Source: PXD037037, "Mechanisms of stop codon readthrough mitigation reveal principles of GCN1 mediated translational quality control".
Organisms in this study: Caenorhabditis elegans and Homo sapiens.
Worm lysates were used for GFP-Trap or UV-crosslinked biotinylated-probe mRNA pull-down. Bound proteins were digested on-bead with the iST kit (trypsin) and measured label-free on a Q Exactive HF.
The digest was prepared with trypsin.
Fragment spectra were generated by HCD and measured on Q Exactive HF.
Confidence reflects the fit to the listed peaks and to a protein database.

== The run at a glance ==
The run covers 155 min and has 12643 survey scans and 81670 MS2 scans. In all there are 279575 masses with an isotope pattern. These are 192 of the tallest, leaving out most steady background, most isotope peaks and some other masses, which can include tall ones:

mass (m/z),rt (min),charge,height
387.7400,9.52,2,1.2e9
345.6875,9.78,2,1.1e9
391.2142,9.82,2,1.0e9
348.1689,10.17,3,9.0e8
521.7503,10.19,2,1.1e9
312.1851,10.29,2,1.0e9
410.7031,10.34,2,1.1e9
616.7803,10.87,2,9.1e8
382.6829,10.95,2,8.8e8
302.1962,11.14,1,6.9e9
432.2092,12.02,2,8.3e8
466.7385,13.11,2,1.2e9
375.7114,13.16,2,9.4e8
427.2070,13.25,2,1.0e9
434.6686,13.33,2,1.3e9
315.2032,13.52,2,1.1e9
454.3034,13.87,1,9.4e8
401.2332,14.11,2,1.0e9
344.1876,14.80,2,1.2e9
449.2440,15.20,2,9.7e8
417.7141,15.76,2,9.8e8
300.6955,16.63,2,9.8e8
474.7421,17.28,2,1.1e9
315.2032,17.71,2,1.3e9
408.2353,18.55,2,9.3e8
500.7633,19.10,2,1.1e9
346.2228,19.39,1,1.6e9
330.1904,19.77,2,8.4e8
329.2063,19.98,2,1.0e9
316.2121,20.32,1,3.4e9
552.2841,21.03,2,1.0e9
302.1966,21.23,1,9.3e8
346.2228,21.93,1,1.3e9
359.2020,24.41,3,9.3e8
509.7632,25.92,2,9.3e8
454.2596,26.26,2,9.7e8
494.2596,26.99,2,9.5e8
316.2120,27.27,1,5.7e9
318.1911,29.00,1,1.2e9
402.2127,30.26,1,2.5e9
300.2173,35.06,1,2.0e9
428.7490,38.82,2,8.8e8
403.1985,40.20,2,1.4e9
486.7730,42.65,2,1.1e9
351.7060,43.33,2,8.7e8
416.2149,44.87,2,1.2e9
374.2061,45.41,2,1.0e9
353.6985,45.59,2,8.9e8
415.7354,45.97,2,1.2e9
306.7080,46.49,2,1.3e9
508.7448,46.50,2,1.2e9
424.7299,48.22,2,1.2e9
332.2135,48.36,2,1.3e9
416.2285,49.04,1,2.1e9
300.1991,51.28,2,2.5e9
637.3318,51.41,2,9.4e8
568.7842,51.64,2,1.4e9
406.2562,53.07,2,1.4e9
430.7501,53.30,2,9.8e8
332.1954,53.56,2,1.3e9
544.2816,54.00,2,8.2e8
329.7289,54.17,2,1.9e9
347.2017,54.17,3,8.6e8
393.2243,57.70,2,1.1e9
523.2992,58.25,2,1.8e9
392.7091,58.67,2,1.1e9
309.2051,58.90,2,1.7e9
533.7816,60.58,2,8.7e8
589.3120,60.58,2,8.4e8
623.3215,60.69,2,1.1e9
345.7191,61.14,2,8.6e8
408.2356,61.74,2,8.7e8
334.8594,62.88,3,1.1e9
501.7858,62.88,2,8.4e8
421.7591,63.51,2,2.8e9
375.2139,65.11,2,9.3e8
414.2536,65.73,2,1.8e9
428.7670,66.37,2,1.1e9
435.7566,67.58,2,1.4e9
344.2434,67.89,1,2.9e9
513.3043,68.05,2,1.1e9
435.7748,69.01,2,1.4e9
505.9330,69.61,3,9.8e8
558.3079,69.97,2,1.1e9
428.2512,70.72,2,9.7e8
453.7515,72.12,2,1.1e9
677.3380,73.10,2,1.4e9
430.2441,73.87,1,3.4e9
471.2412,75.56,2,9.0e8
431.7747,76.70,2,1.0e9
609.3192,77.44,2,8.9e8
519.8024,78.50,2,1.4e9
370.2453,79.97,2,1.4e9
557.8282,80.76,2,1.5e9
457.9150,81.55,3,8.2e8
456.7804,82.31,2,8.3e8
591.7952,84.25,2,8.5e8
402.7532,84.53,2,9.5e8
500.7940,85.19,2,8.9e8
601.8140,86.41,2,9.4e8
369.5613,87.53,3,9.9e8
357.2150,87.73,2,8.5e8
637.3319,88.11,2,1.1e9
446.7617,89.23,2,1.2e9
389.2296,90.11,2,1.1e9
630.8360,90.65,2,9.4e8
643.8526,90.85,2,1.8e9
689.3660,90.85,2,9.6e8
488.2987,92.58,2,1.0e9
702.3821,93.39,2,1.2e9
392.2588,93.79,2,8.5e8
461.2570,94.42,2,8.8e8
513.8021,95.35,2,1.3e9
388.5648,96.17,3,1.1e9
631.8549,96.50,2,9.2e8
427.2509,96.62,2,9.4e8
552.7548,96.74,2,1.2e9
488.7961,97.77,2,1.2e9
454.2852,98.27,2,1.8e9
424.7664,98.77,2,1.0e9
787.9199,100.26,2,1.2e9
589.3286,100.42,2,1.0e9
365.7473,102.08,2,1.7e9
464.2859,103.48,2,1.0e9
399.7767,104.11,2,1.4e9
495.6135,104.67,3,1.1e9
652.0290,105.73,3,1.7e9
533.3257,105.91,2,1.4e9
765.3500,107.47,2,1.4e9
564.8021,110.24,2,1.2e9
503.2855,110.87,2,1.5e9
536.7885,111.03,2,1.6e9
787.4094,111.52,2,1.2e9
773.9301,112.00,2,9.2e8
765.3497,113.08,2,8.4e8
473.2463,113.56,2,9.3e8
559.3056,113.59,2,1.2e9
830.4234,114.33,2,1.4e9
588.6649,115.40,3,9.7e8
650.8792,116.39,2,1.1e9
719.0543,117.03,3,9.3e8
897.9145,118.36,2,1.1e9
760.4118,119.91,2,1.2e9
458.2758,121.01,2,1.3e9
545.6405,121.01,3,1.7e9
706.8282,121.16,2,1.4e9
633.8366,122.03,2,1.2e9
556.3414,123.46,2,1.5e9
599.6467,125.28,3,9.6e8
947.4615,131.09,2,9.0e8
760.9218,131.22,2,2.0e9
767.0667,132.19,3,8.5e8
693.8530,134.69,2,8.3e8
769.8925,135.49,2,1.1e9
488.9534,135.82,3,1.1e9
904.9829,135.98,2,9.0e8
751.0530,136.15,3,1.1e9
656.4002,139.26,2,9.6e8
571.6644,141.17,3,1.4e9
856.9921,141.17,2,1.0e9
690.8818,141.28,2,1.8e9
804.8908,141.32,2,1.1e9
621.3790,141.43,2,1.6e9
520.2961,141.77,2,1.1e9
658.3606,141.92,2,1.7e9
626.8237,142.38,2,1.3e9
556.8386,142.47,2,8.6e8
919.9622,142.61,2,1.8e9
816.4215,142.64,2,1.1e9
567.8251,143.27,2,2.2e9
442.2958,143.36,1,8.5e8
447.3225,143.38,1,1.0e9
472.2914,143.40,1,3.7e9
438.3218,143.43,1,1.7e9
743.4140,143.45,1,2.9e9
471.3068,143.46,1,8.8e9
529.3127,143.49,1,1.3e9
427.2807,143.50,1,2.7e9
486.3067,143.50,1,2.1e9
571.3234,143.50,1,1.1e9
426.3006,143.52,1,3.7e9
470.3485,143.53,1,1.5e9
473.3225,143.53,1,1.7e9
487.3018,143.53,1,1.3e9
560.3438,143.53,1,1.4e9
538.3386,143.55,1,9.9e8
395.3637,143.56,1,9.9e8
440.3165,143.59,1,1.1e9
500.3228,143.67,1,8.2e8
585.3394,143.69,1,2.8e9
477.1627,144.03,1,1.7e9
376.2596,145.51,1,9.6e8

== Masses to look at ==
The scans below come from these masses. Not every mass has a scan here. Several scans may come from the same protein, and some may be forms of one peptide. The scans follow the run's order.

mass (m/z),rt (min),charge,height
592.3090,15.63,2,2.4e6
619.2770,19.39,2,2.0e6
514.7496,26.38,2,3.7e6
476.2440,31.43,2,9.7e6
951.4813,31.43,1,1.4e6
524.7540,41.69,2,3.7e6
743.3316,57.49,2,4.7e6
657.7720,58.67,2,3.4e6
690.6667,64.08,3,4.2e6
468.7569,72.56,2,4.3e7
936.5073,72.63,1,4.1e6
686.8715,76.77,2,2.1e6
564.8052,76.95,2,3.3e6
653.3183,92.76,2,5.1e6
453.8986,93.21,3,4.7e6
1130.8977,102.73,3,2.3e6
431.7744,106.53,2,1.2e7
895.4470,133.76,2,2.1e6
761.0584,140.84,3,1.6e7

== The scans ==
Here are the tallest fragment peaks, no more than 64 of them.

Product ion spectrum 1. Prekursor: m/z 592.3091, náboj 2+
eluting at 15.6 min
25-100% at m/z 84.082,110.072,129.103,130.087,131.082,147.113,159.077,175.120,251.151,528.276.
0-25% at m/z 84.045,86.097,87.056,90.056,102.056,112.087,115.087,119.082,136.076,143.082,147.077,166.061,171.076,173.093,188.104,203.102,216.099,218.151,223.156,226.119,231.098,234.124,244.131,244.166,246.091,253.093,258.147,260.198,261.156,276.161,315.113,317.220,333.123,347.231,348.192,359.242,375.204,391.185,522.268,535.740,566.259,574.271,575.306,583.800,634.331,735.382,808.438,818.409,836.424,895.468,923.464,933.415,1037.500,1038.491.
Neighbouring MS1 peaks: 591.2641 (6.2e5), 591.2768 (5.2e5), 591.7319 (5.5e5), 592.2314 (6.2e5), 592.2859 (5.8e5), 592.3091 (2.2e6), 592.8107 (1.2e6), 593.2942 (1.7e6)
Leading candidate: RLSYNTTSNK 99%
Source protein: Large ribosomal subunit protein eL34 (rpl-34, A3QMC5)
Fragment matches: 147.113: y1, 261.156: y2, 348.192: y3, 634.331: b5, 735.382: b6, 836.424: b7, 923.464: b8, 1037.500: b9, 129.103: y1-H2O, 130.087: y1-NH3, 244.131: y2-NH3, 818.409: b7-H2O, 895.468: a8, 583.800: parent-NH3 2+, 84.082: imm. K-NH3, 86.097: imm. L/I, 87.056: imm. N, 112.087: imm. R-NH3, 136.076: imm. Y

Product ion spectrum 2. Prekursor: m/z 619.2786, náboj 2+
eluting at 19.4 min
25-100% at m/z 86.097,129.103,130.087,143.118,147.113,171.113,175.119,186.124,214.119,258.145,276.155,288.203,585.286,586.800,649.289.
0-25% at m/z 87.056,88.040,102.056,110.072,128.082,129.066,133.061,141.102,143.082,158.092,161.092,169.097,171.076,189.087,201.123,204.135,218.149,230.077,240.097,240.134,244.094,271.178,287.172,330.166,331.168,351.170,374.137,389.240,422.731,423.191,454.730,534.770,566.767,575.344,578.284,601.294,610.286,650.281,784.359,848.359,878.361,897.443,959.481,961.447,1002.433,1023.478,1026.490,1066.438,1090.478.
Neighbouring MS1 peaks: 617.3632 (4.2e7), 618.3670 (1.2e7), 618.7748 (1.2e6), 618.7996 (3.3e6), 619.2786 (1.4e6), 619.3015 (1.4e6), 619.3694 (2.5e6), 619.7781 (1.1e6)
Leading candidate: AVSTNDPEM(ox)EK at M+1 98%
Source protein: Uncharacterized protein F54F2.9 (F54F2.9, P34454)
Fragment matches: 147.113: y1, 276.155: y2, 423.191: y3, 649.289: y5, 878.361: y7, 1066.438: y9, 171.113: b2, 258.145: b3, 129.103: y1-H2O, 130.087: y1-NH3, 585.286: y5-CH4SO, 1002.433: y9-CH4SO, 240.134: b3-H2O, 143.118: a2, 374.137: int(PEM(ox)), 87.056: imm. N, 88.040: imm. D, 102.056: imm. E

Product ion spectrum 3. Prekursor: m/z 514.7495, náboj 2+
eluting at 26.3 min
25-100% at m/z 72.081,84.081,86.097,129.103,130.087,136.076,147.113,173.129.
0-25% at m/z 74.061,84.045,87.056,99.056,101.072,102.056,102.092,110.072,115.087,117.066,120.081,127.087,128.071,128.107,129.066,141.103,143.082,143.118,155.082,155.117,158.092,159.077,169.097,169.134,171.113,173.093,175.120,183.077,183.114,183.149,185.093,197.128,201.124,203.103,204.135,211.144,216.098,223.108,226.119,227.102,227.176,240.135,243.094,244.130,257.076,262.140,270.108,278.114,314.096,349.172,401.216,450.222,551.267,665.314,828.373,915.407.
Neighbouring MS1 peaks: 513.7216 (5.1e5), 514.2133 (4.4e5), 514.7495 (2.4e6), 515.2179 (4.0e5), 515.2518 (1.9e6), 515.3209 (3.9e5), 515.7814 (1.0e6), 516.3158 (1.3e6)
Leading candidate: LSYNTTSN(deam)K 99%
Source protein: Large ribosomal subunit protein eL34 (rpl-34, A3QMC5)
Fragment matches: 147.113: y1, 262.140: y2, 349.172: y3, 450.222: y4, 551.267: y5, 665.314: y6, 828.373: y7, 915.407: y8, 201.124: b2, 129.103: y1-H2O, 130.087: y1-NH3, 244.130: y2-H2O, 183.114: b2-H2O, 173.129: a2, 185.093: int(TT-H2O), 203.103: int(TT), 216.098: int(NT), 278.114: int(YN), 74.061: imm. T, 84.081: imm. K-NH3, 86.097: imm. L/I, 87.056: imm. N, 136.076: imm. Y

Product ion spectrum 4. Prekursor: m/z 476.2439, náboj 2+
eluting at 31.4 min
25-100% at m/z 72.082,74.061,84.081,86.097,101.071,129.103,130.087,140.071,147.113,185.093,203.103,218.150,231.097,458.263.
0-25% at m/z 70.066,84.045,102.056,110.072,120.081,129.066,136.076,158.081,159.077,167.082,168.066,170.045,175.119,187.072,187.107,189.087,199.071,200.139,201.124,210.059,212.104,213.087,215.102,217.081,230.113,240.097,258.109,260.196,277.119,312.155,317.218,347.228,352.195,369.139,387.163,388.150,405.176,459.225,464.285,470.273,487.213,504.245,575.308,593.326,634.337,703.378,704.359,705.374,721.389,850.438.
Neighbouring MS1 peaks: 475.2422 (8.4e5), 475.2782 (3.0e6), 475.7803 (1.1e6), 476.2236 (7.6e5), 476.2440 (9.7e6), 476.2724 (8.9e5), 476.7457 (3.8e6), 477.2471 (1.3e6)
Leading candidate: TEQEFVAK 99%
Source protein: Vitelline membrane outer layer protein 1 (CELE_Y57G11A.2, G5EBG1)
Fragment matches: 147.113: y1, 218.150: y2, 317.218: y3, 464.285: y4, 593.326: y5, 721.389: y6, 850.438: y7, 231.097: b2, 129.103: y1-H2O, 130.087: y1-NH3, 200.139: y2-H2O, 201.124: y2-NH3, 703.378: y6-H2O, 704.359: y6-NH3, 352.195: y6-H2O 2+, 213.087: b2-H2O, 74.061: a1, 203.103: a2, 230.113: int(EQ-CO), 240.097: int(EQ-H2O), 258.109: int(EQ), 277.119: int(EF), 387.163: int(QEF-H2O), 405.176: int(QEF), 504.245: int(QEFV), 72.082: imm. V, 84.045: imm. E-H2O, 84.081: imm. K-NH3, 101.071: imm. Q, 102.056: imm. E, 120.081: imm. F

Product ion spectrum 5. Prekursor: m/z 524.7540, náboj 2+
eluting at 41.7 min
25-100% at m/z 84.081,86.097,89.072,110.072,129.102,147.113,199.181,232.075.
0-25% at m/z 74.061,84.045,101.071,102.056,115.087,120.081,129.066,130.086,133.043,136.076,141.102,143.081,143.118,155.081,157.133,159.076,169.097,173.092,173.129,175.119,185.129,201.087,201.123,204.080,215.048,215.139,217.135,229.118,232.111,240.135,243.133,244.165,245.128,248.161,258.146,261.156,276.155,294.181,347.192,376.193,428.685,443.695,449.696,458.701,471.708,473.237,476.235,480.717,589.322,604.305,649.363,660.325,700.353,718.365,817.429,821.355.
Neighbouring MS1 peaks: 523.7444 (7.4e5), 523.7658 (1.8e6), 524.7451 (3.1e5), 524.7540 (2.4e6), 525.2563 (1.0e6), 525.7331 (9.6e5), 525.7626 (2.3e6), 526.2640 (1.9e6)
Leading candidate: AC(cam)VEIEAEK 99%
Source protein: Signal recognition particle subunit SRP72 (srpa-72, P91240)
Fragment matches: 147.113: y1, 276.155: y2, 347.192: y3, 476.235: y4, 589.322: y5, 718.365: y6, 817.429: y7, 232.075: b2, 129.102: y1-H2O, 130.086: y1-NH3, 258.146: y2-H2O, 700.353: y6-H2O, 480.717: y8-NH3 2+, 204.080: a2, 84.045: imm. E-H2O, 84.081: imm. K-NH3, 86.097: imm. L/I, 102.056: imm. E, 133.043: imm. C(cam)

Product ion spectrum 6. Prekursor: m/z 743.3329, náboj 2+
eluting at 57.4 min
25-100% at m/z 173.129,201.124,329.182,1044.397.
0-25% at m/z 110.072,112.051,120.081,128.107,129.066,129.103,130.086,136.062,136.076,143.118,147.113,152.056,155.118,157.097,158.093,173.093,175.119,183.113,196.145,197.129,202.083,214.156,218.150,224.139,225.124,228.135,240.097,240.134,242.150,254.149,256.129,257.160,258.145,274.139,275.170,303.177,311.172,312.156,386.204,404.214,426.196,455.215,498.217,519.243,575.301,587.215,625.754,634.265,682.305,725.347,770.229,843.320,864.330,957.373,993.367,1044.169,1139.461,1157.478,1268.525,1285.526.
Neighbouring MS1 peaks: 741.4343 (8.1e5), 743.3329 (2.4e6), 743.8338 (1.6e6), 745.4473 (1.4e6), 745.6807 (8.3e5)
Leading candidate: TVQLSN(deam)C(cam)YDEQK 95%
Source protein: Uncharacterized protein Y92H12BR.3 (Y92H12BR.3, Q9BPN8)
Fragment matches: 147.113: y1, 275.170: y2, 404.214: y3, 519.243: y4, 682.305: y5, 957.373: y7, 1044.397: y8, 1157.478: y9, 1285.526: y10, 201.124: b2, 329.182: b3, 129.103: y1-H2O, 130.086: y1-NH3, 257.160: y2-H2O, 258.145: y2-NH3, 386.204: y3-H2O, 1139.461: y9-H2O, 1268.525: y10-NH3, 634.265: y10-H2O 2+, 183.113: b2-H2O, 311.172: b3-H2O, 312.156: b3-NH3, 173.129: a2, 214.156: int(QL-CO), 228.135: int(VQ), 242.150: int(QL), 136.076: imm. Y

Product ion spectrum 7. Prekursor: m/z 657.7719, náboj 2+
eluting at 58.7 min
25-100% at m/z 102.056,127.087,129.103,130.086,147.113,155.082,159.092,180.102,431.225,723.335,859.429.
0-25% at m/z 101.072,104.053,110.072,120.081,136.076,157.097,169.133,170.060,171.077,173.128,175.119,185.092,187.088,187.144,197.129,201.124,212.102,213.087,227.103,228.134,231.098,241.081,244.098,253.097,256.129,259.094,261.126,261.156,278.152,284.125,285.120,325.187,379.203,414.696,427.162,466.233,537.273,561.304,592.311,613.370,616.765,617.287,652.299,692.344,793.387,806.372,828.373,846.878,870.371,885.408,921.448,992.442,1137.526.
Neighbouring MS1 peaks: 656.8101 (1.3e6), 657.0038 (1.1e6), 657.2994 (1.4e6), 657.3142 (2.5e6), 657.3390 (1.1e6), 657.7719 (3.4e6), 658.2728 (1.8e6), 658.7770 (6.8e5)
Leading candidate: EEWM(ox)ADASTMK 99%
Source protein: Uncharacterized protein Y92H12BR.3 (Y92H12BR.3, Q9BPN8)
Fragment matches: 147.113: y1, 278.152: y2, 379.203: y3, 466.233: y4, 537.273: y5, 652.299: y6, 723.335: y7, 870.371: y8, 259.094: b2, 129.103: y1-H2O, 130.086: y1-NH3, 261.126: y2-NH3, 806.372: y8-CH4SO, 241.081: b2-H2O, 427.162: b3-H2O, 102.056: a1, 231.098: a2, 104.053: imm. M, 159.092: imm. W

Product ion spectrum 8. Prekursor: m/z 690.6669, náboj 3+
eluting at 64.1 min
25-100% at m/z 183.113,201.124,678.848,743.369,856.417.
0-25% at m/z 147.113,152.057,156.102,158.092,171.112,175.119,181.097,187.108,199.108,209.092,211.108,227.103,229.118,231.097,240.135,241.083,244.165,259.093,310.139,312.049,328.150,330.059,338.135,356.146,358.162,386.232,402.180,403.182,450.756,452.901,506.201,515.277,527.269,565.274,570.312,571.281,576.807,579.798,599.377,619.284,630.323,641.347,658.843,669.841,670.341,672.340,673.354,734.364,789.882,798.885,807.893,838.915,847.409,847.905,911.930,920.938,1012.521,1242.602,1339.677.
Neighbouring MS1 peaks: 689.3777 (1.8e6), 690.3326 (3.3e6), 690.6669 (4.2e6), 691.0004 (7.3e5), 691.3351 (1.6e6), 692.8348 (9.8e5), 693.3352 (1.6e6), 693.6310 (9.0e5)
Leading candidate: EVEPEEPTEEELAQQRR at M+1 99%
Source protein: Uncharacterized protein F54F2.9 (F54F2.9, P34454)
Fragment matches: 175.119: y1, 386.232: y6 2+, 450.756: y7 2+, 515.277: y8 2+, 579.798: y9 2+, 630.323: y10 2+, 678.848: y11 2+, 743.369: y12 2+, 807.893: y13 2+, 856.417: y14 2+, 920.938: y15 2+, 229.118: b2, 358.162: b3, 158.092: y1-NH3, 570.312: y4-NH3, 641.347: y5-NH3, 1012.521: y8-NH3, 571.281: y9-NH3 2+, 1242.602: y10-NH3, 669.841: y11-H2O 2+, 670.341: y11-NH3 2+, 734.364: y12-H2O 2+, 798.885: y13-H2O 2+, 847.409: y14-H2O 2+, 847.905: y14-NH3 2+, 911.930: y15-H2O 2+, 211.108: b2-H2O, 201.124: a2, 171.112: int(PT-CO), 181.097: int(PT-H2O), 199.108: int(PT), 209.092: int(EP-H2O), 227.103: int(EP), 231.097: int(TE), 241.083: int(EE-H2O), 259.093: int(EE), 310.139: int(EPT-H2O), 328.150: int(EPT), 338.135: int(EPE-H2O), 356.146: int(EPE)

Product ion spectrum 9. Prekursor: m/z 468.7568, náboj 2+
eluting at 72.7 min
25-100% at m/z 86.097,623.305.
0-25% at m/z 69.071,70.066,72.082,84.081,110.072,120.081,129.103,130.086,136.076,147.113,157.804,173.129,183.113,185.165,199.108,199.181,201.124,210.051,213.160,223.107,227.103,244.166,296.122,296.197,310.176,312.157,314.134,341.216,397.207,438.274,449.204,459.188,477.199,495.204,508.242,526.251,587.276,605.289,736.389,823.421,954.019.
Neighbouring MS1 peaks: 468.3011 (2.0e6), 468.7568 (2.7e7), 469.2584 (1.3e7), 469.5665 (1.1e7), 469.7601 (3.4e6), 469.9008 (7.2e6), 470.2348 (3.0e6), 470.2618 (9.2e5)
Leading candidate: ISLPESYK 99%
Source protein: Uncharacterized protein Y92H12BR.3 (Y92H12BR.3, Q9BPN8)
Fragment matches: 147.113: y1, 310.176: y2, 397.207: y3, 526.251: y4, 623.305: y5, 312.157: y5 2+, 736.389: y6, 823.421: y7, 201.124: b2, 129.103: y1-H2O, 130.086: y1-NH3, 508.242: y4-H2O, 605.289: y5-H2O, 183.113: b2-H2O, 296.197: b3-H2O, 173.129: a2, 199.108: int(PE-CO), 227.103: int(PE), 296.122: int(PES-H2O), 314.134: int(PES), 477.199: int(PESY), 70.066: imm. P, 84.081: imm. K-NH3, 86.097: imm. L/I, 136.076: imm. Y

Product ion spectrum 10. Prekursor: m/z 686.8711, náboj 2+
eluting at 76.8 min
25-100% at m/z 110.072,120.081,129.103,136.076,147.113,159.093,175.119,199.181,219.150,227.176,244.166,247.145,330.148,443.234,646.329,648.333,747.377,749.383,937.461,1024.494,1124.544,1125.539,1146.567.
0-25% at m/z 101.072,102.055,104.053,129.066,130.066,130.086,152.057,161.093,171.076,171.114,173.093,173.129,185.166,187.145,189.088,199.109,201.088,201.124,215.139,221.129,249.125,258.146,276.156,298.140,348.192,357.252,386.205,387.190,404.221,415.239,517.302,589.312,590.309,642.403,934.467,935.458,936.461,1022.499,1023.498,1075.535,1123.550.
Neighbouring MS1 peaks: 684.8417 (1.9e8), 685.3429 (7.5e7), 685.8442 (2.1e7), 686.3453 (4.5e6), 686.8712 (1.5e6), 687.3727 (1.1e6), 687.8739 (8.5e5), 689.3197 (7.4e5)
Leading candidate: IIADNSELIQEK 99%
Source protein: Uncharacterized protein F15A4.10 (F15A4.10, O17811)
Fragment matches: 147.113: y1, 276.156: y2, 404.221: y3, 517.302: y4, 1075.535: y9, 1146.567: y10, 227.176: b2, 129.103: y1-H2O, 130.086: y1-NH3, 258.146: y2-H2O, 386.205: y3-H2O, 387.190: y3-NH3, 199.181: a2, 101.072: imm. Q, 102.055: imm. E

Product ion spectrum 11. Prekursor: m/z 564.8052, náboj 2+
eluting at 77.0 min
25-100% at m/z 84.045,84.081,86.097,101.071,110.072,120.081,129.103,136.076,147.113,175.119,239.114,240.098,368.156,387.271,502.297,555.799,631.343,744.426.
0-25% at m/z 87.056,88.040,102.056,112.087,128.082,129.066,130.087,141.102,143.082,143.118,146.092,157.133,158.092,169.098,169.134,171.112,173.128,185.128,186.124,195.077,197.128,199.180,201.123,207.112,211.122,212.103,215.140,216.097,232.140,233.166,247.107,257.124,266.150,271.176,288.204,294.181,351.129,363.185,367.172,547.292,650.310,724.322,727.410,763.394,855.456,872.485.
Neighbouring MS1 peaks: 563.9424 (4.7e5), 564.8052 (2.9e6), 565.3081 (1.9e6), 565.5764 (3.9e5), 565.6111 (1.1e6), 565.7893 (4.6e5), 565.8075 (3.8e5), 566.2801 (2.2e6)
Leading candidate: QQQLEDVLR 99%
Source protein: Golgin-84 (golg-5, P90970)
Fragment matches: 175.119: y1, 288.204: y2, 387.271: y3, 502.297: y4, 631.343: y5, 744.426: y6, 872.485: y7, 257.124: b2, 158.092: y1-NH3, 271.176: y2-NH3, 855.456: y7-NH3, 239.114: b2-H2O, 240.098: b2-NH3, 367.172: b3-H2O, 368.156: b3-NH3, 724.322: b6-H2O, 101.071: a1, 555.799: parent-H2O 2+, 84.045: imm. E-H2O, 86.097: imm. L/I, 88.040: imm. D, 102.056: imm. E, 112.087: imm. R-NH3

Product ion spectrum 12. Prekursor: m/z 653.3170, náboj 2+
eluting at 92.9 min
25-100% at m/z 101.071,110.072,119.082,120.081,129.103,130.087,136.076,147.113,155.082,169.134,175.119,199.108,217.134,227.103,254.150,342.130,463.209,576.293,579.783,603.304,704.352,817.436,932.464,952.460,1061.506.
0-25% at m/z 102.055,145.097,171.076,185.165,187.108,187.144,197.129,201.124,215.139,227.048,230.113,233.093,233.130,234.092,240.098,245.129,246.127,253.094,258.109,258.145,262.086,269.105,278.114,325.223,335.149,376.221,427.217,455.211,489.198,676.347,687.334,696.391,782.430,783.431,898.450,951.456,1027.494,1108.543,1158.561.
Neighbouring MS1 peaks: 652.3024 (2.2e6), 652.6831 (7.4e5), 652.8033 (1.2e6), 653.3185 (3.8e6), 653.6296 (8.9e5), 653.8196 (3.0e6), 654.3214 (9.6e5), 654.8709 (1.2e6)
Leading candidate: FPEDLQLQC(cam)R 99%
Source protein: Signal recognition particle subunit SRP72 (srpa-72, P91240)
Fragment matches: 175.119: y1, 335.149: y2, 463.209: y3, 576.293: y4, 704.352: y5, 817.436: y6, 932.464: y7, 1061.506: y8, 1158.561: y9, 579.783: y9 2+, 245.129: b2, 489.198: b4, 217.134: a2, 342.130: int(PED), 455.211: int(PEDL), 101.071: imm. Q, 102.055: imm. E, 120.081: imm. F

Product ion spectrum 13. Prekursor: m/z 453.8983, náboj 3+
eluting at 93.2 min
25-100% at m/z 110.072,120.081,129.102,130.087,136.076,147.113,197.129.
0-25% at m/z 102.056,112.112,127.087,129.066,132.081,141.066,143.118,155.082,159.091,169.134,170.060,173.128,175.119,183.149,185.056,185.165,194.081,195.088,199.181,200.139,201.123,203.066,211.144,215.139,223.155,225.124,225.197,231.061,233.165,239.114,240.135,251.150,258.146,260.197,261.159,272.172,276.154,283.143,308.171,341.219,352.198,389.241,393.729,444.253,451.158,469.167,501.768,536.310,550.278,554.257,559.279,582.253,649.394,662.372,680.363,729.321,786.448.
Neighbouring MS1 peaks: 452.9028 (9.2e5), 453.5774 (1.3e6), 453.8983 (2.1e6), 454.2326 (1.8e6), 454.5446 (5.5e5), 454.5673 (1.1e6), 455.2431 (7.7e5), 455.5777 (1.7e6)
Leading candidate: ELDDTHLFIEK 99%
Source protein: General transcription and DNA repair factor IIH subunit TFB5 (gtf-2H5, Q9N390)
Fragment matches: 147.113: y1, 276.154: y2, 389.241: y3, 536.310: y4, 649.394: y5, 786.448: y6, 393.729: y6 2+, 444.253: y7 2+, 501.768: y8 2+, 559.279: y9 2+, 129.102: y1-H2O, 130.087: y1-NH3, 258.146: y2-H2O, 550.278: y9-H2O 2+, 225.124: b2-H2O, 102.056: a1, 215.139: a2, 352.198: int(THL), 469.167: int(DDTH), 110.072: imm. H, 120.081: imm. F

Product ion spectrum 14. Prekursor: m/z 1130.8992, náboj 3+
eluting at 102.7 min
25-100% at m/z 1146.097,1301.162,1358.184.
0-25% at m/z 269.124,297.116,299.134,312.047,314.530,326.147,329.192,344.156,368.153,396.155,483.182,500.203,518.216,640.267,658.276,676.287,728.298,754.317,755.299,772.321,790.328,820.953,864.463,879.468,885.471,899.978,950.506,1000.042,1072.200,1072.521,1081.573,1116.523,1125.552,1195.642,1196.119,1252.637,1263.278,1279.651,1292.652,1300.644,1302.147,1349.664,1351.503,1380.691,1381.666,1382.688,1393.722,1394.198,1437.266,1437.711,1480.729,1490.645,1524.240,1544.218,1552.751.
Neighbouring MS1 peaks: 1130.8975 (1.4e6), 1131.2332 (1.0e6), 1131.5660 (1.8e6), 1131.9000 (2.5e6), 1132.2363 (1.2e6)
Leading candidate: GTQGSSSANPNVEYVTASPNSPRPLPGPVAEGPR 99%
Source protein: Signal recognition particle subunit SRP72 (srpa-72, P91240)
Fragment matches: 329.192: y3, 879.468: y9, 820.953: y16 2+, 864.463: y17 2+, 899.978: y18 2+, 950.506: y19 2+, 1000.042: y20 2+, 1081.573: y21 2+, 1146.097: y22 2+, 1195.642: y23 2+, 1252.637: y24 2+, 1301.162: y25 2+, 1358.184: y26 2+, 1393.722: y27 2+, 1480.729: y29 2+, 1524.240: y30 2+, 1552.751: y31 2+, 344.156: b4, 518.216: b6, 676.287: b8, 790.328: b9, 1292.652: y25-NH3 2+, 1349.664: y26-NH3 2+, 269.124: b3-H2O, 326.147: b4-H2O, 500.203: b6-H2O, 658.276: b8-H2O, 772.321: b9-H2O, 299.134: int(SPN)

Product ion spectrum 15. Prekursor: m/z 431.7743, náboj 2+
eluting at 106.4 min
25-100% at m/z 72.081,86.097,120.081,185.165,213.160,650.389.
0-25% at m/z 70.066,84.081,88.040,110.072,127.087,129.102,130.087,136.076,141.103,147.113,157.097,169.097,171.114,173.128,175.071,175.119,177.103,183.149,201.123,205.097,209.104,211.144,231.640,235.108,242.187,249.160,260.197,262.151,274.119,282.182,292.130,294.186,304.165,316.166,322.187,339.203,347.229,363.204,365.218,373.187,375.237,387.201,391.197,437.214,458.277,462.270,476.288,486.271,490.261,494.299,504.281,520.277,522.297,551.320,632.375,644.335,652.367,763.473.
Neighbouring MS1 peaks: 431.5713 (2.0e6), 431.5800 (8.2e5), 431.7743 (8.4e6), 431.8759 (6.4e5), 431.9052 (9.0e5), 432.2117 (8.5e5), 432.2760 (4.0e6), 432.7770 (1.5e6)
Leading candidate: VIVGFSLK 99%
Source protein: Vitelline membrane outer layer protein 1 (CELE_Y57G11A.2, G5EBG1)
Fragment matches: 147.113: y1, 260.197: y2, 347.229: y3, 494.299: y4, 551.320: y5, 650.389: y6, 763.473: y7, 213.160: b2, 129.102: y1-H2O, 130.087: y1-NH3, 242.187: y2-H2O, 476.288: y4-H2O, 632.375: y6-H2O, 185.165: a2, 157.097: int(VG), 173.128: int(SL-CO), 177.103: int(GF-CO), 201.123: int(SL), 205.097: int(GF), 235.108: int(FS), 274.119: int(GFS-H2O), 292.130: int(GFS), 304.165: int(VGF), 391.197: int(VGFS), 72.081: imm. V, 84.081: imm. K-NH3, 86.097: imm. L/I, 120.081: imm. F

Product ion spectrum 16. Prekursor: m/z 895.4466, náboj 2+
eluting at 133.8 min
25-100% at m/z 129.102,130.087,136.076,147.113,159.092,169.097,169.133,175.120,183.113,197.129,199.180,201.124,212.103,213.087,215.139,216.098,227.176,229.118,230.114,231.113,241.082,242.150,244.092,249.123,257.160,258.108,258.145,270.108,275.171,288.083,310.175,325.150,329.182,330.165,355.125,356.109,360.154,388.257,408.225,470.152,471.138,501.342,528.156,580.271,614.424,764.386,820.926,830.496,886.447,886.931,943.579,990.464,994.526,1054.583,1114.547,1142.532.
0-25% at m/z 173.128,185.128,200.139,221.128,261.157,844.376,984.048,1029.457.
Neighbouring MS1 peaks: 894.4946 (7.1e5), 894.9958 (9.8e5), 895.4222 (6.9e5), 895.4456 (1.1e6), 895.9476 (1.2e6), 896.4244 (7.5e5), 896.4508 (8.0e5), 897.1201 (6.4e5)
Leading candidate: QEDDGSSQLTDLLLQK 99%
Source protein: Golgin-84 (golg-5, P90970)
Fragment matches: 147.113: y1, 275.171: y2, 388.257: y3, 501.342: y4, 614.424: y5, 830.496: y7, 943.579: y8, 258.108: b2, 129.102: y1-H2O, 130.087: y1-NH3, 257.160: y2-H2O, 258.145: y2-NH3, 241.082: b2-NH3, 355.125: b3-H2O, 356.109: b3-NH3, 470.152: b4-H2O, 471.138: b4-NH3, 528.156: b5-NH3, 230.114: a2, 886.447: parent-H2O 2+, 886.931: parent-NH3 2+, 288.083: int(DDG), 329.182: int(SQL), 330.165: int(LTD)

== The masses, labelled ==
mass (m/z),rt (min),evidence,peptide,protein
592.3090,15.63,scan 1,RLSYNTTSNK,rpl-34
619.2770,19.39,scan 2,AVSTNDPEM(ox)EK at M+1,F54F2.9
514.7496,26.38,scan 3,LSYNTTSN(deam)K,rpl-34
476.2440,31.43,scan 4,TEQEFVAK,Vitelline membrane outer layer protein 1 (G5EBG1)
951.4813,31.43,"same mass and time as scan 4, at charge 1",TEQEFVAK,Vitelline membrane outer layer protein 1 (G5EBG1)
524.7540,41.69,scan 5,AC(cam)VEIEAEK,srpa-72
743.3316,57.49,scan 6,TVQLSN(deam)C(cam)YDEQK,Y92H12BR.3
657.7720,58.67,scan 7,EEWM(ox)ADASTMK,Y92H12BR.3
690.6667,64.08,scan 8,EVEPEEPTEEELAQQRR at M+1,F54F2.9
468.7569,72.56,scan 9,ISLPESYK,Y92H12BR.3
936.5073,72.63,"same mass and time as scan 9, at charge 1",ISLPESYK,Y92H12BR.3
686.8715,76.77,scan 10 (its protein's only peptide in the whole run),IIADNSELIQEK,F15A4.10 (rests on one peptide)
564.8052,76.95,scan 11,QQQLEDVLR,golg-5
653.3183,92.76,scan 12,FPEDLQLQC(cam)R,srpa-72
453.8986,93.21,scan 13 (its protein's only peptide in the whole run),ELDDTHLFIEK,gtf-2H5 (rests on one peptide)
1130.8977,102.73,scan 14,GTQGSSSANPNVEYVTASPNSPRPLPGPVAEGPR,srpa-72
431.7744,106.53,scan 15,VIVGFSLK,Vitelline membrane outer layer protein 1 (G5EBG1)
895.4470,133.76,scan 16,QEDDGSSQLTDLLLQK,golg-5
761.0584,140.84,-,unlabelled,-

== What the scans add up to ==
- Scans 1 and 3: 2 peptides of Large ribosomal subunit protein eL34 (rpl-34, A3QMC5). These scans cover residues 10-19 of its 110 residues.
- Scans 2 and 8: 2 peptides of Uncharacterized protein F54F2.9 (F54F2.9, P34454). These scans cover residues 215-231 and 254-264 of its 414 residues.
- Scans 4 and 15: 2 peptides of Vitelline membrane outer layer protein 1 (CELE_Y57G11A.2, G5EBG1). These scans cover residues 106-113 and 244-251 of its 640 residues.
- Scans 5, 12 and 14: 3 peptides of Signal recognition particle subunit SRP72 (srpa-72, P91240). These scans cover residues 178-186, 459-468 and 584-617 of its 635 residues.
- Scans 6, 7 and 9: 3 peptides of Uncharacterized protein Y92H12BR.3 (Y92H12BR.3, Q9BPN8). These scans cover residues 42-49, 447-458 and 572-582 of its 637 residues.
- Scans 11 and 16: 2 peptides of Golgin-84 (golg-5, P90970). These scans cover residues 407-431 of its 530 residues.